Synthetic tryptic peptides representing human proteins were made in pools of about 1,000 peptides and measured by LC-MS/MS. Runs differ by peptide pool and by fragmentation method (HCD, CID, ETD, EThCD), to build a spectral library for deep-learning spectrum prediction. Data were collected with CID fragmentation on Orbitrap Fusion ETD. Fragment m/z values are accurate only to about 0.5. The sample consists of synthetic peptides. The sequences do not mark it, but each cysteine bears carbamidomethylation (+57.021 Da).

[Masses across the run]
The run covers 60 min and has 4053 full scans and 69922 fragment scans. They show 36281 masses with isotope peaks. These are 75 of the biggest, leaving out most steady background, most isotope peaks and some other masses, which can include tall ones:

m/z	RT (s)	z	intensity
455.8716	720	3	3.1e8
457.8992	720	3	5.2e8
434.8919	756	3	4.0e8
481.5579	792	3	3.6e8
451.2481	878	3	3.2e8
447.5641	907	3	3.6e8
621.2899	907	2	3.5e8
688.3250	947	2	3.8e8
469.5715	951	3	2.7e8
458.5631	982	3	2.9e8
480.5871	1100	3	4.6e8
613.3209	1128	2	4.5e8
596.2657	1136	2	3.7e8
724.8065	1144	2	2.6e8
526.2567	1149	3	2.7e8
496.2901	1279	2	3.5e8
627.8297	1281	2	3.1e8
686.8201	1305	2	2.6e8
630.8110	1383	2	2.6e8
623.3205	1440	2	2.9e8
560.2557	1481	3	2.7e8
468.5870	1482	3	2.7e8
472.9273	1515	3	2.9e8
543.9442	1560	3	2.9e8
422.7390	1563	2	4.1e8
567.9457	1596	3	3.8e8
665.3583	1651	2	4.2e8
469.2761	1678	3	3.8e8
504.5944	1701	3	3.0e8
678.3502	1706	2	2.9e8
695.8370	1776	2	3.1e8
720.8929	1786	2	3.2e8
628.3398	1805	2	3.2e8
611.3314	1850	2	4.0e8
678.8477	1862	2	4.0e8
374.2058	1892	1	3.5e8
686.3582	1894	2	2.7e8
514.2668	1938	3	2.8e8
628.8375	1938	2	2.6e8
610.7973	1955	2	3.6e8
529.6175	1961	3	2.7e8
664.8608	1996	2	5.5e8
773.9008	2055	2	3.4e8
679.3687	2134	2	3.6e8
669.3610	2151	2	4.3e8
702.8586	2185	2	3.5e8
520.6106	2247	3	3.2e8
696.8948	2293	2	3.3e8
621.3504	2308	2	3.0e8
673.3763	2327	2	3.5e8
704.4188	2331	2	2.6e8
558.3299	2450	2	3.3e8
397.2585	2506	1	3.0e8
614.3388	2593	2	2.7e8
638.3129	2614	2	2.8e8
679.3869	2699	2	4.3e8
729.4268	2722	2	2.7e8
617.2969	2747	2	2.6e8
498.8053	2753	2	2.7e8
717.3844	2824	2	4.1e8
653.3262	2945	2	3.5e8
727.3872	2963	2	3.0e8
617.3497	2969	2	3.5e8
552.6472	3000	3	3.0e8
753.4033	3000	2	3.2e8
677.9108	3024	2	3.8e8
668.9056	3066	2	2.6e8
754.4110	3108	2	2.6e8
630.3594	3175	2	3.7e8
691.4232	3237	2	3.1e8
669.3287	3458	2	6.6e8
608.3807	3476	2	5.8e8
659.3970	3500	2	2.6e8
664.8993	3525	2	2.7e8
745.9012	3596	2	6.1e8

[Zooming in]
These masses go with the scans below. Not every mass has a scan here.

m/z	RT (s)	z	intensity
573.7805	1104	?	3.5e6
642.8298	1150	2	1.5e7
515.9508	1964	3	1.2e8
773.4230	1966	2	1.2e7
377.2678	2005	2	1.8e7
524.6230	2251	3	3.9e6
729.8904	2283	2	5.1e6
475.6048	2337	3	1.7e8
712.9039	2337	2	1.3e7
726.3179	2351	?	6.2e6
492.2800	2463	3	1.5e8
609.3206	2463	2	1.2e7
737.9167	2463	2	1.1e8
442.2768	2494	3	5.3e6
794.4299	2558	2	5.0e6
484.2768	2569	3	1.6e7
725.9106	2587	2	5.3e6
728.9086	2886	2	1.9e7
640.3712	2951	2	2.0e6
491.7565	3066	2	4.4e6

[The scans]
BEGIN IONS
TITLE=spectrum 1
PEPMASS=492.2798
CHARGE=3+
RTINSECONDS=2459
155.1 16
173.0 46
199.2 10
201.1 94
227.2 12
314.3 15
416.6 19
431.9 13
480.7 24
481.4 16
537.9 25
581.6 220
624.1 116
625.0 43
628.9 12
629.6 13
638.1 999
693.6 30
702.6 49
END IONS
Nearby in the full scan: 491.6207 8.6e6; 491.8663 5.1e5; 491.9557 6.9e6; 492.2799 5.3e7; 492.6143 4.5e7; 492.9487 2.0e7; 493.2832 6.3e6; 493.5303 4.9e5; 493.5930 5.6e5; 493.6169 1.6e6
Assigned peaks: y9++ = 537.9 | y10++ = 581.6 | y11++ = 638.1 | y12++ = 702.6 | b2 = 201.1 | y12-H2O++ = 693.6 | a2 = 173.0
Suggested sequence: AELSLVFVDKPEK [high, 99%]

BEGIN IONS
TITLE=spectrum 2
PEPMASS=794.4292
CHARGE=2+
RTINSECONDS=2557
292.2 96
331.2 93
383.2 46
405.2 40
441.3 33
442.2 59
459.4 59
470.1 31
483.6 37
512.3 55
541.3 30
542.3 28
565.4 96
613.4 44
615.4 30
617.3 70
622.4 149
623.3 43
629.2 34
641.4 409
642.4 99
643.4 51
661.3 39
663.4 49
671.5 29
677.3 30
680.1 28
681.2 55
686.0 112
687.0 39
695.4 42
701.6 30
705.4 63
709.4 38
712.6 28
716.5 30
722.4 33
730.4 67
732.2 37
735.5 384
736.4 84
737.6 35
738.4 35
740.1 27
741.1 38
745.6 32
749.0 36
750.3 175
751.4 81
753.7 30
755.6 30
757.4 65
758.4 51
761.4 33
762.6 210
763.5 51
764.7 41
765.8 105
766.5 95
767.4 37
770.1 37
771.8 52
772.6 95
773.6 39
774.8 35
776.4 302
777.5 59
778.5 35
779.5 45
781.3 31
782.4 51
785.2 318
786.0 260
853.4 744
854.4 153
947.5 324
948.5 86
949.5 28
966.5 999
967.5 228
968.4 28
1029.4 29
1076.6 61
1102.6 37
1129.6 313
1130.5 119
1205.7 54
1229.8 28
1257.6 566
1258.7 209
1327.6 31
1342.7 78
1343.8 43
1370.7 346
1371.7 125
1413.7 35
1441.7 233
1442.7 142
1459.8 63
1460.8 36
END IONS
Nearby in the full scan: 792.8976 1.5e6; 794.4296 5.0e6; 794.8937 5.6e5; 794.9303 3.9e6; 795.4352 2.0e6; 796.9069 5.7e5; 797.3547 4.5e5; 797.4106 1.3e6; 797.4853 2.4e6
Assigned peaks: y3 = 331.2 | y4 = 459.4 | y5 = 622.4 | y6 = 735.5 | y8 = 947.5 | y9 = 1076.6 | y10 = 1205.7 | b3 = 383.2 | b4 = 512.3 | b5 = 641.4 | b6 = 738.4 | b7 = 853.4 | b8 = 966.5 | b9 = 1129.6 | b9++ = 565.4 | b10 = 1257.6 | b11 = 1370.7 | b11++ = 686.0 | b12 = 1441.7 | y4-H2O = 441.3 | y4-NH3 = 442.2 | a5 = 613.4 | a12 = 1413.7 | parent-H2O++ = 785.2 | b5 13C = 642.4 | y6 13C = 736.4 | b7 13C = 854.4 | b8 13C = 967.5 | b9 13C = 1130.5 | b10 13C = 1258.7 | b11 13C = 1371.7 | b12 13C = 1442.7
Suggested sequence: (+42.01)-LAREEPDIYQIAK [fairly high, 85%]

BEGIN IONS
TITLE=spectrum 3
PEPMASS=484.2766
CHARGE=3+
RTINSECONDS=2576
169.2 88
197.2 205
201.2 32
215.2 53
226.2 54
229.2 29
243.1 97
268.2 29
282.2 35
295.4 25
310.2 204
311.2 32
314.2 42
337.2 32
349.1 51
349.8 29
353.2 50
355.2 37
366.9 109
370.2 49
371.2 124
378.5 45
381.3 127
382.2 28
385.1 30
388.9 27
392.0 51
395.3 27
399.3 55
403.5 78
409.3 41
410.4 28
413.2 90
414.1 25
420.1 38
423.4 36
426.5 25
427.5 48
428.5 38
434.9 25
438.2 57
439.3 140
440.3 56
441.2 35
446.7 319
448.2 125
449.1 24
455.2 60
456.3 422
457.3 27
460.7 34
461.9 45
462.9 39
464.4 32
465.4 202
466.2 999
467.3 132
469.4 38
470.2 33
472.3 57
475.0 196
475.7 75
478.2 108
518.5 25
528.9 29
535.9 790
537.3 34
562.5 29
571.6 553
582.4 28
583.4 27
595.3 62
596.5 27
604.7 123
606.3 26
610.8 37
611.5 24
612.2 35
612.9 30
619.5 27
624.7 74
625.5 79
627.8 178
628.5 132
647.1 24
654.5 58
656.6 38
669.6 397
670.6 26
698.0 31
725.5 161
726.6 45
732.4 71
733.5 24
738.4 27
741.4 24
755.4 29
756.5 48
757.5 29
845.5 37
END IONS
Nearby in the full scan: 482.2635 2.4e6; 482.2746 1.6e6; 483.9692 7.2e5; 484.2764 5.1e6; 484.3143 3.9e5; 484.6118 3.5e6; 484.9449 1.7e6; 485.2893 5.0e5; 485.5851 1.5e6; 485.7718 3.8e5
Assigned peaks: y5 = 595.3 | y6 = 732.4 | y6++ = 366.9 | y7 = 845.5 | y9++ = 535.9 | y10++ = 571.6 | y11++ = 627.8 | b2 = 197.2 | b3 = 310.2 | b4 = 381.3 | b6 = 606.3 | a2 = 169.2 | a3 = 282.2 | b4 13C = 382.2 | y5 13C = 596.5 | y6 13C = 733.5
Suggested sequence: (+26.02)-LGLAPQIHDLYGK [medium, 80%]

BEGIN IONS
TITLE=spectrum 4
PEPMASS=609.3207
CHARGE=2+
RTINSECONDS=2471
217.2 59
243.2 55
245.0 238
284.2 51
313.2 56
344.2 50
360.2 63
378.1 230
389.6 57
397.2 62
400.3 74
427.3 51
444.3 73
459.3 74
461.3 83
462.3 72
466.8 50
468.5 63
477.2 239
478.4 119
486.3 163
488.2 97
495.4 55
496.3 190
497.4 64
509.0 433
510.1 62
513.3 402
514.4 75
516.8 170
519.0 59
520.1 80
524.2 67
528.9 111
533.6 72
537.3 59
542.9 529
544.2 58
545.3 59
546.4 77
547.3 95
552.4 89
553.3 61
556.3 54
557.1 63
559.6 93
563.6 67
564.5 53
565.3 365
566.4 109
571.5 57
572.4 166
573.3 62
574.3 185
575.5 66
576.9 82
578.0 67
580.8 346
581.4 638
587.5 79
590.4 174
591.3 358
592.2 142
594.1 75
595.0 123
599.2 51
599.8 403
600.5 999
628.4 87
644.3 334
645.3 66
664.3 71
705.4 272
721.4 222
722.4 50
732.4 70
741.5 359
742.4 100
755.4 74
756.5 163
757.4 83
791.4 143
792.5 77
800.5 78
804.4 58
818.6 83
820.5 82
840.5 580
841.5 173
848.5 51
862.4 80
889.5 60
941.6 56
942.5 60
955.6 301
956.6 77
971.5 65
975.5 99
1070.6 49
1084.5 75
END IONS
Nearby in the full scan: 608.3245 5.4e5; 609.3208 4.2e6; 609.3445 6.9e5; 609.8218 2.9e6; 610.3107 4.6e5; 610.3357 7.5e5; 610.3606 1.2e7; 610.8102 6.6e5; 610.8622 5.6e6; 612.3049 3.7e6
Assigned peaks: y3 = 378.1 | y4 = 477.2 | y5 = 590.4 | y6 = 705.4 | y8 = 889.5 | b4 = 400.3 | b5 = 513.3 | b6 = 628.4 | b7 = 741.5 | b8 = 840.5 | b9 = 955.6 | b10 = 1084.5 | b10++ = 542.9 | y2-H2O = 245.0 | y3-H2O = 360.2 | y4-H2O = 459.3 | b5-H2O = 495.4 | b5-NH3 = 496.3 | parent-H2O++ = 600.5 | b5-NH3 13C = 497.4 | b5 13C = 514.4 | b7 13C = 742.4 | b8 13C = 841.5 | b9 13C = 956.6
Suggested sequence: KSLALDIVDED [high, 99%]

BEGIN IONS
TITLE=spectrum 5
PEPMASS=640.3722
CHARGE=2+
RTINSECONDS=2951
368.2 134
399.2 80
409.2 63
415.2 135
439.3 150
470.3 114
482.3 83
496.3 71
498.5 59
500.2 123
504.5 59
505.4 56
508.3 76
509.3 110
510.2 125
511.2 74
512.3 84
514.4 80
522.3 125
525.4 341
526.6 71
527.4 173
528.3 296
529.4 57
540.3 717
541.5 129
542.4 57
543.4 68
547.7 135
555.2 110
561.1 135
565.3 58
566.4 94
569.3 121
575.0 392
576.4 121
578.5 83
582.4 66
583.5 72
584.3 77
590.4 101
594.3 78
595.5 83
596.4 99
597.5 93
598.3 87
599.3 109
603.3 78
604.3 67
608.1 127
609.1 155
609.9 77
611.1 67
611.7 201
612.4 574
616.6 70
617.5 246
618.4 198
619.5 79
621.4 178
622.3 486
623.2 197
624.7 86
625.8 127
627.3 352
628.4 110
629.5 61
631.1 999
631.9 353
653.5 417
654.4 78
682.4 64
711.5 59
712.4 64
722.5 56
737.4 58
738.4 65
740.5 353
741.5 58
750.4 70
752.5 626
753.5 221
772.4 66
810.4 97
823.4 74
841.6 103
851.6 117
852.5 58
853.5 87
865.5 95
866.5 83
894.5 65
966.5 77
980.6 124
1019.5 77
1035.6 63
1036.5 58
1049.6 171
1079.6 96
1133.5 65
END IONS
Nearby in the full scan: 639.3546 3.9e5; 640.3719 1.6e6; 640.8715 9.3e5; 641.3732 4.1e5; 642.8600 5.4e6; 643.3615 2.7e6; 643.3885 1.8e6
Assigned peaks: y3 = 368.2 | y4 = 439.3 | y5 = 540.3 | y6 = 653.5 | y7 = 752.5 | y8 = 865.5 | y9 = 980.6 | b4 = 415.2 | b5 = 528.3 | b6 = 627.3 | b7 = 740.5 | b8 = 841.6 | b10 = 1049.6 | b10++ = 525.4 | y5-H2O = 522.3 | b5-H2O = 510.2 | b7-H2O = 722.5 | b9-H2O = 894.5 | a5 = 500.2 | b11++ or y11-H2O++ = 575.0 | parent-H2O++ = 631.1 | b5 13C = 529.4 | y5 13C = 541.5 | b6 13C = 628.4 | y6 13C = 654.4 | b7 13C = 741.5 | y7 13C = 753.5
Suggested sequence: LGEDIVITAHVL [high, 99%]

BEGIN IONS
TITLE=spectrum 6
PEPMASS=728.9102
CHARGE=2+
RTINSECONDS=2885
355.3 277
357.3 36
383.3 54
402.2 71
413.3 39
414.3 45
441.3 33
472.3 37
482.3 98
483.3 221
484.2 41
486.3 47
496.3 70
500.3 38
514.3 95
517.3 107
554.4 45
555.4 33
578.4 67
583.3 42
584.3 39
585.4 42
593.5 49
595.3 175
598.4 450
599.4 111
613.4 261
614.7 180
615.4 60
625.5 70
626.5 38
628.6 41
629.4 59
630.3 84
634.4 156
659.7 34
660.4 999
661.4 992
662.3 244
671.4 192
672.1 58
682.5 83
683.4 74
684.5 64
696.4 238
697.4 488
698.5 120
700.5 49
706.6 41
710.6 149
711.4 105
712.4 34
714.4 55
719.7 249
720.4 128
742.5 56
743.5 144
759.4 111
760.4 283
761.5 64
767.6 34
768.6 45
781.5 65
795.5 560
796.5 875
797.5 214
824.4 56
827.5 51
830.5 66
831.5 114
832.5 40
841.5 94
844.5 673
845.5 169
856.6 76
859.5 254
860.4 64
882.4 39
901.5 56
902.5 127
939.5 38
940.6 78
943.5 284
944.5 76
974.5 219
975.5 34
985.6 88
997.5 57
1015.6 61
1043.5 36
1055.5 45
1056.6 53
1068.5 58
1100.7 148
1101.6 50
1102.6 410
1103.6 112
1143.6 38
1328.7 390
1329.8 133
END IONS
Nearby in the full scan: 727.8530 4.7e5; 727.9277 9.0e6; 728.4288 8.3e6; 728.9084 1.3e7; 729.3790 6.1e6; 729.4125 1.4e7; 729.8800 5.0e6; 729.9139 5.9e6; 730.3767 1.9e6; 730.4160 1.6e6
Assigned peaks: y3 = 355.3 | y4 = 483.3 | y5 = 598.4 | y6 = 697.4 | y7 = 844.5 | y8 = 943.5 | y8++ = 472.3 | y9 = 1056.6 | y10 = 1143.6 | b5 = 514.3 | b6 = 613.4 | b7 = 760.4 | b8 = 859.5 | b9 = 974.5 | b10 = 1102.6 | y7-NH3 = 827.5 | b4-H2O = 383.3 | b5-H2O = 496.3 | b6-H2O = 595.3 | b7-H2O = 742.5 | b8-H2O = 841.5 | a5 = 486.3 | a6 = 585.4 | a8 = 831.5 | y4 13C = 484.2 | y5 13C = 599.4 | y6 13C = 698.5 | b7 13C = 761.5 | y7 13C = 845.5 | b8 13C = 860.4 | y8 13C = 944.5 | b9 13C = 975.5 | b10 13C = 1103.6
Suggested sequence: AELSLVFVDKPE(-18.01)K [low, 40%]

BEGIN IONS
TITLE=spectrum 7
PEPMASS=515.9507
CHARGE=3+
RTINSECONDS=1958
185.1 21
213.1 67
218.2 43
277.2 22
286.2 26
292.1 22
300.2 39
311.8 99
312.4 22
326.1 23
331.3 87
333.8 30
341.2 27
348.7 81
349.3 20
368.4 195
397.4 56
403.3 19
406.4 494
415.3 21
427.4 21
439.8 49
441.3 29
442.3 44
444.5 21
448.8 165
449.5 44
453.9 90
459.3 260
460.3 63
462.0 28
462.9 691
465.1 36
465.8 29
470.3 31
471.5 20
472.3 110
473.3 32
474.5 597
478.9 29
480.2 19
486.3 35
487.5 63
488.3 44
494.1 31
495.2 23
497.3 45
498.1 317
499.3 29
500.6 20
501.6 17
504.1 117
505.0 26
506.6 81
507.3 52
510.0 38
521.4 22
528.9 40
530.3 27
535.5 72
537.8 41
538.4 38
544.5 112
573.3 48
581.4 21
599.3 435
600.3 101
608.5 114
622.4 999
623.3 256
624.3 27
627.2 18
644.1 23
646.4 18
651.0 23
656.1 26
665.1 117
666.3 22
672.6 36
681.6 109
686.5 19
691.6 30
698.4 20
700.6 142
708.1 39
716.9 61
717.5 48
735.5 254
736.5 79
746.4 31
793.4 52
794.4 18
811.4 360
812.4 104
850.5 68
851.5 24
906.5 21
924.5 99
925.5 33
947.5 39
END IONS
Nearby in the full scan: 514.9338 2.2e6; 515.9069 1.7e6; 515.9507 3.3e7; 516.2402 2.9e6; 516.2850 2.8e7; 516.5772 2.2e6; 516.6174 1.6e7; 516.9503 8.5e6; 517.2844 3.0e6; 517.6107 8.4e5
Against scan 2, the neutral mass is about 42.01 Da lighter. Shared peaks include that scan's y3, y4, y5, y6 and y8. Shifted by that mass: that scan's b3 to 341.2, b4 to 470.3, b5 to 599.3, b7 to 811.4, b8 to 924.5.
Assigned peaks: y2 = 218.2 | y3 = 331.3 | y4 = 459.3 | y5 = 622.4 | y5++ = 311.8 | y6 = 735.5 | y6++ = 368.4 | y7 = 850.5 | y8 = 947.5 | y8++ = 474.5 | y11++ = 681.6 | y12++ = 716.9 | b2 = 185.1 | b3 = 341.2 | b4 = 470.3 | b5 = 599.3 | b6++ = 348.7 | b7 = 811.4 | b7++ = 406.4 | b8 = 924.5 | b8++ = 462.9 | b9++ = 544.5 | b10++ = 608.5 | b11++ = 665.1 | b12++ = 700.6 | b8-H2O++ = 453.9 | y4 13C = 460.3 | b5 13C = 600.3 | y5 13C = 623.3 | y6 13C = 736.5 | b7 13C = 812.4 | y7 13C = 851.5 | b8 13C = 925.5
Suggested sequence: LAREEPDIYQIAK [high, 99%]

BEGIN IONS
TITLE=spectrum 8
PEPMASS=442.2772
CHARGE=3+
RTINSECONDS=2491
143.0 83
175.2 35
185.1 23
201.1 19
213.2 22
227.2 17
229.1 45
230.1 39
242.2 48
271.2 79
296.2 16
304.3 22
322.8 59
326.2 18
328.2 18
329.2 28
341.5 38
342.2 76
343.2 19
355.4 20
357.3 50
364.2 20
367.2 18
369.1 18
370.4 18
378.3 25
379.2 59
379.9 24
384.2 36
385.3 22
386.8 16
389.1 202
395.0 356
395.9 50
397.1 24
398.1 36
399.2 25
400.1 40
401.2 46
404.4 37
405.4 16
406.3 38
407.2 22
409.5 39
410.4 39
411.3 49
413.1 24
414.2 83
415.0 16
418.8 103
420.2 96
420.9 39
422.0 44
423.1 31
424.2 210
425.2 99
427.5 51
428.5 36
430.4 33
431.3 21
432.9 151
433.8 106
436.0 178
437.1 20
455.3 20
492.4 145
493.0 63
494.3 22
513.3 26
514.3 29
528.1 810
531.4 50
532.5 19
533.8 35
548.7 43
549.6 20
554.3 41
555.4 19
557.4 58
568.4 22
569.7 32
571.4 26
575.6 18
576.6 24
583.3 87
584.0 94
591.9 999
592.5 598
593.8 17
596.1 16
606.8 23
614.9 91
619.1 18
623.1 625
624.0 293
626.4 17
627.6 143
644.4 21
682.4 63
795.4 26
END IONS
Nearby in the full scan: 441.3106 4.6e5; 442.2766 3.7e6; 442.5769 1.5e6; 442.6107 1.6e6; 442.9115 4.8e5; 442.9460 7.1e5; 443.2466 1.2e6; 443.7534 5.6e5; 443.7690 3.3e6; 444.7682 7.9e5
Assigned peaks: y1 = 175.2 | y5 = 644.4 | y7++ = 436.0 | y8++ = 492.4 | y9++ = 528.1 | y10++ = 591.9 | y10+++ = 395.0 | y11++ = 627.6 | y11+++ = 418.8 | b2 = 143.0 | b3 = 271.2 | b4 = 342.2 | b5 = 455.3 | b6 = 568.4
Suggested sequence: AAQALLLAELRR [high, 99%]

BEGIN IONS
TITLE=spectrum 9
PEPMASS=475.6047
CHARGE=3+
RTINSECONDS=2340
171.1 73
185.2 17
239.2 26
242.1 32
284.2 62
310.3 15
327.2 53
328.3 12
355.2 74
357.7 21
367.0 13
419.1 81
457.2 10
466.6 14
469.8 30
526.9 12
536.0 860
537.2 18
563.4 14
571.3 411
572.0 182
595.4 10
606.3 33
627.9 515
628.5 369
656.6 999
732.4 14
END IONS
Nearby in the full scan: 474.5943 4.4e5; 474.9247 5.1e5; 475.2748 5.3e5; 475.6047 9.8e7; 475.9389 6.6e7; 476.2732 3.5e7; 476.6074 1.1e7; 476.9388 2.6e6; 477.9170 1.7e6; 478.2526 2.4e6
Assigned peaks: y9++ = 536.0 | y10++ = 571.3 | y11++ = 627.9 | y11+++ = 419.1 | y12++ = 656.6 | b2 = 171.1 | b3 = 284.2 | b4 = 355.2 | a4 = 327.2 | parent-H2O+++ = 469.8
Suggested sequence: LGLAPQIHDLYGK [high, 99%]

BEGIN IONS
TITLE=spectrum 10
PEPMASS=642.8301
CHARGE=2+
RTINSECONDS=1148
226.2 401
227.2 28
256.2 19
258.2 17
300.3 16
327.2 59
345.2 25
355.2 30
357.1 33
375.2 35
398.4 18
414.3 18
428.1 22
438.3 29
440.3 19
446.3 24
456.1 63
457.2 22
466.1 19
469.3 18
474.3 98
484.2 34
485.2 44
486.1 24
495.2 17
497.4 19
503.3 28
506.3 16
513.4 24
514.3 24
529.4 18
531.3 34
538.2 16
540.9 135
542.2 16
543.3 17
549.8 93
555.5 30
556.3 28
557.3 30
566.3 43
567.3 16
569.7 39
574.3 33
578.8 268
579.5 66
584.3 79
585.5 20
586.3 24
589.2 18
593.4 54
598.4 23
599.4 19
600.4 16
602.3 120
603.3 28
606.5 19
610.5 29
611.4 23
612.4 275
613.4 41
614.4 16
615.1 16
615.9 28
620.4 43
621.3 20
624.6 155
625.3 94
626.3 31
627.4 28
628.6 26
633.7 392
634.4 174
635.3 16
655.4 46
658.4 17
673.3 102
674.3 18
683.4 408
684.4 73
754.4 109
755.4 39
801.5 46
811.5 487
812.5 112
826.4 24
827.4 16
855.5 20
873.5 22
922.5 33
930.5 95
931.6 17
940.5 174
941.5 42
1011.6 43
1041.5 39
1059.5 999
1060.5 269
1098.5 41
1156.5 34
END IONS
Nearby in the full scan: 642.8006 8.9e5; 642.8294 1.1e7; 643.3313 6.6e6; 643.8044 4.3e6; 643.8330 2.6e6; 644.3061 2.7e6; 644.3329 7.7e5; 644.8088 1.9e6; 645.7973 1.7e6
Assigned peaks: none made
Suggested sequence: unknown

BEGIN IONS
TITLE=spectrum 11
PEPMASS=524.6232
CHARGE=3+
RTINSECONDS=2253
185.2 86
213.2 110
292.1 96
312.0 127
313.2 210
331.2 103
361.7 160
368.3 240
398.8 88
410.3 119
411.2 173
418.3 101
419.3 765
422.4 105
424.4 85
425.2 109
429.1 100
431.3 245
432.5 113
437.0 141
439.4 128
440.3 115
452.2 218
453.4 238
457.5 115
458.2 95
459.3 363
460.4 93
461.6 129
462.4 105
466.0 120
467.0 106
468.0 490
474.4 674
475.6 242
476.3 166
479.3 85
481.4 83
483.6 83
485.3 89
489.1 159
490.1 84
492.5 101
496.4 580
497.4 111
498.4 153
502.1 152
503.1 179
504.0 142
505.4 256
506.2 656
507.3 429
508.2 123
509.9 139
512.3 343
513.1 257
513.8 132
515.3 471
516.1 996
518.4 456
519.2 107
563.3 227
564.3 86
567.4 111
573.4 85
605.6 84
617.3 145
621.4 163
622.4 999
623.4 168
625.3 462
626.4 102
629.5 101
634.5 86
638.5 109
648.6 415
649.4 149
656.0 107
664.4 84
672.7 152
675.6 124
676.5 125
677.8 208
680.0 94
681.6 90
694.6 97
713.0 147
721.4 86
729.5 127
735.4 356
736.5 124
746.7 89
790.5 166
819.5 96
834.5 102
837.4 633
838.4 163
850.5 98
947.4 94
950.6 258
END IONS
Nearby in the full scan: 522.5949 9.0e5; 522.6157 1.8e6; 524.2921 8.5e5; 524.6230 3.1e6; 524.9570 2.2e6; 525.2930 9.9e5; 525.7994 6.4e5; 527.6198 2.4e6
Assigned peaks: none made
Suggested sequence: none found

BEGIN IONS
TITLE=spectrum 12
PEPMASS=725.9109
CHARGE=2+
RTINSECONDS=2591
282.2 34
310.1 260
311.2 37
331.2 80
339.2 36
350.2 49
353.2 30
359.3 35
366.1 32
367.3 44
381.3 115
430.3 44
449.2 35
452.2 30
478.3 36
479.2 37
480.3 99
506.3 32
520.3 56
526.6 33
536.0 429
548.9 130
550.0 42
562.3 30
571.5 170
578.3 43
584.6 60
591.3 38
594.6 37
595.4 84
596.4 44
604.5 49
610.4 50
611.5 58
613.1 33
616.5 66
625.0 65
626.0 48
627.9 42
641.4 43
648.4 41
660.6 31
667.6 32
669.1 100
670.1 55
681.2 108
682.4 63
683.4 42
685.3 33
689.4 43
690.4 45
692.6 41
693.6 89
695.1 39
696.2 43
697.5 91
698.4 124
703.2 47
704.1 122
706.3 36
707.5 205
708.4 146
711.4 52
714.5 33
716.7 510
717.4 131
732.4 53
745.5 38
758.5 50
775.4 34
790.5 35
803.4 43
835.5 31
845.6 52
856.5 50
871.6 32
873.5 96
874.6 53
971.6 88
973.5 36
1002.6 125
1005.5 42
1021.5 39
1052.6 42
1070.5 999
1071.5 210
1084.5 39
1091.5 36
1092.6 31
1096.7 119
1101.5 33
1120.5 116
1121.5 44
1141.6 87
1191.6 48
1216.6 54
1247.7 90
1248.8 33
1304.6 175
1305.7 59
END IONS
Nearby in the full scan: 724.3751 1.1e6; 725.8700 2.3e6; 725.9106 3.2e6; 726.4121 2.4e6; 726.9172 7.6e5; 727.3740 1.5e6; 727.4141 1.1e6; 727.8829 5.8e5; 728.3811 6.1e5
Relative to scan 9, this peptide measures about 26.01 Da heavier. Shared peaks include scan 9's y9++ and y10++. Moved by the same mass: that scan's b3 to 310.1, b4 to 381.3.
Assigned peaks: y3 = 367.3 | y4 = 480.3 | y5 = 595.4 | y6 = 732.4 | y8 = 973.5 | y9 = 1070.5 | y9++ = 536.0 | y10 = 1141.6 | y10++ = 571.5 | b3 = 310.1 | b4 = 381.3 | b5 = 478.3 | b8 = 856.5 | b9 = 971.6 | b10 = 1084.5 | b11 = 1247.7 | b12 = 1304.6 | y3-NH3 = 350.2 | y9-H2O = 1052.6 | a3 = 282.2 | a4 = 353.2 | parent-H2O++ = 716.7 | y5 13C = 596.4 | y9 13C = 1071.5 | b11 13C = 1248.8 | b12 13C = 1305.7
Suggested sequence: (+26.02)-LGLAPQIHDLYGK [medium, 70%]

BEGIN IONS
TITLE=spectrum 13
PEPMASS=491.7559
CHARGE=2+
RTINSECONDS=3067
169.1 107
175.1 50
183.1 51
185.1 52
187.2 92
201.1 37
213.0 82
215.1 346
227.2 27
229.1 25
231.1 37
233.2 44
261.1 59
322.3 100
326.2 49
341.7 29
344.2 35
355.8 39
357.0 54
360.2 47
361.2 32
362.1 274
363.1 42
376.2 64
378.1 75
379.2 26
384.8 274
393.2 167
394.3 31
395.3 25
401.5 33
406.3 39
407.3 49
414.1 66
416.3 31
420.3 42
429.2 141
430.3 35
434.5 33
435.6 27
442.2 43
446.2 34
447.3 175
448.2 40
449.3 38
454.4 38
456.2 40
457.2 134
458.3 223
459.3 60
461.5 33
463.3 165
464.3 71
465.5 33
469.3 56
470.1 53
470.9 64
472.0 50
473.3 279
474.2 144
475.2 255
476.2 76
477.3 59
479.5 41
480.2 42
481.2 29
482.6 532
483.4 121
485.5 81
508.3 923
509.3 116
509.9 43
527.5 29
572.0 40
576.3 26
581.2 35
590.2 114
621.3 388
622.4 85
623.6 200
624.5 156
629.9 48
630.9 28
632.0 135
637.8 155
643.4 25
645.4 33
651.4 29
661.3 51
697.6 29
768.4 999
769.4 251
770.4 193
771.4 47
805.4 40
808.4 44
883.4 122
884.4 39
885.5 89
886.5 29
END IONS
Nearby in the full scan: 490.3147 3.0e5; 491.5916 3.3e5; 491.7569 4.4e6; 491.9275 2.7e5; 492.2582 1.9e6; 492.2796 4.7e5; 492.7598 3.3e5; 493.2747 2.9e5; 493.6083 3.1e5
Assigned peaks: y1 = 175.1 | y2 = 322.3 | y3 = 393.2 | y4 = 508.3 | y5 = 621.3 | y6 = 768.4 | y6++ = 384.8 | y7 = 883.4 | b2 = 215.1 | b3 = 362.1 | b4 = 475.2 | b5 = 590.2 | b6 = 661.3 | b7 = 808.4 | b3-H2O = 344.2 | b4-H2O = 457.2 | b6-H2O = 643.4 | a2 = 187.2 | a4 = 447.3 | parent-H2O++ = 482.6 | b3 13C = 363.1 | y3 13C = 394.3 | b4 13C = 476.2 | y4 13C = 509.3 | y5 13C = 622.4 | y6 13C = 769.4 | y7 13C = 884.4
Suggested sequence: VDFLDAFR [high, 99%]

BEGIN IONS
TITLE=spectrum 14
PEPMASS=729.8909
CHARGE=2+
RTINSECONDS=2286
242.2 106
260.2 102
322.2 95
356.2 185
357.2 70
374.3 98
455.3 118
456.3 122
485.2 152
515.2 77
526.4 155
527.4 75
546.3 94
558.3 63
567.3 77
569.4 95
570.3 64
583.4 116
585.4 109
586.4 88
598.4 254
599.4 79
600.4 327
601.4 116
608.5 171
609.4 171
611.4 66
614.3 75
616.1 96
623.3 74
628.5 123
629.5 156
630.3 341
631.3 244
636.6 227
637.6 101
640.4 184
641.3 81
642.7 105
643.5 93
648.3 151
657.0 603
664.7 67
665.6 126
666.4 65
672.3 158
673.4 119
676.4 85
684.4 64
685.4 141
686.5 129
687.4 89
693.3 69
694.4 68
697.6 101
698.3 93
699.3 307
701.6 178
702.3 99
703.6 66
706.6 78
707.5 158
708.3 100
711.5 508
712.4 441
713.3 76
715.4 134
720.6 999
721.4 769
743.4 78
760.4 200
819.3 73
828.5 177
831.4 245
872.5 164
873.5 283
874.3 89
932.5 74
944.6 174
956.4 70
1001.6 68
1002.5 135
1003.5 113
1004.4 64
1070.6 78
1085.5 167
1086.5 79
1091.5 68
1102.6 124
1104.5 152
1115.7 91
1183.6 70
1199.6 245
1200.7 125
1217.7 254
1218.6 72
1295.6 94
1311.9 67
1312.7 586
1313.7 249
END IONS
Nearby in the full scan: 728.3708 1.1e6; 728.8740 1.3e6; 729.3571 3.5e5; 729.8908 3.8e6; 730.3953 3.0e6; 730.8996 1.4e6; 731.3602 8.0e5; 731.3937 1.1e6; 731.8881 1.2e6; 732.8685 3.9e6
Assigned peaks: y2 = 260.2 | y3 = 374.3 | y5 = 631.3 | y6 = 760.4 | y7 = 831.4 | y8 = 944.6 | y9 = 1104.5 | y10 = 1217.7 | y10++ = 609.4 | b2 = 242.2 | b4 = 515.2 | b5 = 628.5 | b6 = 699.3 | b7 = 828.5 | b8 = 956.4 | b9 = 1085.5 | b10 = 1199.6 | b11 = 1312.7 | b11++ = 657.0 | y3-H2O = 356.2 | y4-H2O = 485.2 | y5-NH3 = 614.3 | y6-NH3 = 743.4 | b5-NH3 = 611.4 | b11-NH3 = 1295.6 | a5 or b10++ = 600.4 | parent-H2O++ = 720.6 | b10 13C = 1200.7 | y10 13C = 1218.6 | b11 13C = 1313.7
Suggested sequence: LQLCLAEKENLQ [high, 99%]

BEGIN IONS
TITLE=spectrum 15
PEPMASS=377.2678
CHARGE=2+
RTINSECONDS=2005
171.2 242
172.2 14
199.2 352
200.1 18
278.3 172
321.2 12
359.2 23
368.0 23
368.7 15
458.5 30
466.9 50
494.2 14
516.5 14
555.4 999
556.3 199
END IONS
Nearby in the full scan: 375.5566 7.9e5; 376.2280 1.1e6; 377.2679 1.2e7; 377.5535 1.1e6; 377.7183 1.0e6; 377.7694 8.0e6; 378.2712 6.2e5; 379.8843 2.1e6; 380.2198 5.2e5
Assigned peaks: y3 = 359.2 | y4 = 458.5 | y5 = 555.4 | b2 = 199.2 | a2 = 171.2 | b3-H2O or y5++ = 278.3 | y5 13C = 556.3
Suggested sequence: VVPVLVK [fairly high, 95%]

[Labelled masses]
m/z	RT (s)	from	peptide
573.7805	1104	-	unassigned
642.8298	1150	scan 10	unassigned
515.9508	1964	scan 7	LAREEPDIYQIAK
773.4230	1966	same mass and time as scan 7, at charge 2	LAREEPDIYQIAK
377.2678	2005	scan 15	VVPVLVK
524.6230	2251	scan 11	unassigned
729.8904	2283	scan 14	LQLCLAEKENLQ
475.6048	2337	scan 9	LGLAPQIHDLYGK
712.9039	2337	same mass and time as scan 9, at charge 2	LGLAPQIHDLYGK
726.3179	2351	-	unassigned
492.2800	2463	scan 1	AELSLVFVDKPEK
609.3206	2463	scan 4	KSLALDIVDED
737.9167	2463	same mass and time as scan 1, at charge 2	AELSLVFVDKPEK
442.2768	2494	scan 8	AAQALLLAELRR
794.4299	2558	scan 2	(+42.01)-LAREEPDIYQIAK
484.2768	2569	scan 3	(+26.02)-LGLAPQIHDLYGK (uncertain)
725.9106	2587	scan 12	(+26.02)-LGLAPQIHDLYGK (uncertain)
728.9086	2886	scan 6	AELSLVFVDKPE(-18.01)K (only a guess)
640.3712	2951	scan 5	LGEDIVITAHVL
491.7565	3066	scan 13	VDFLDAFR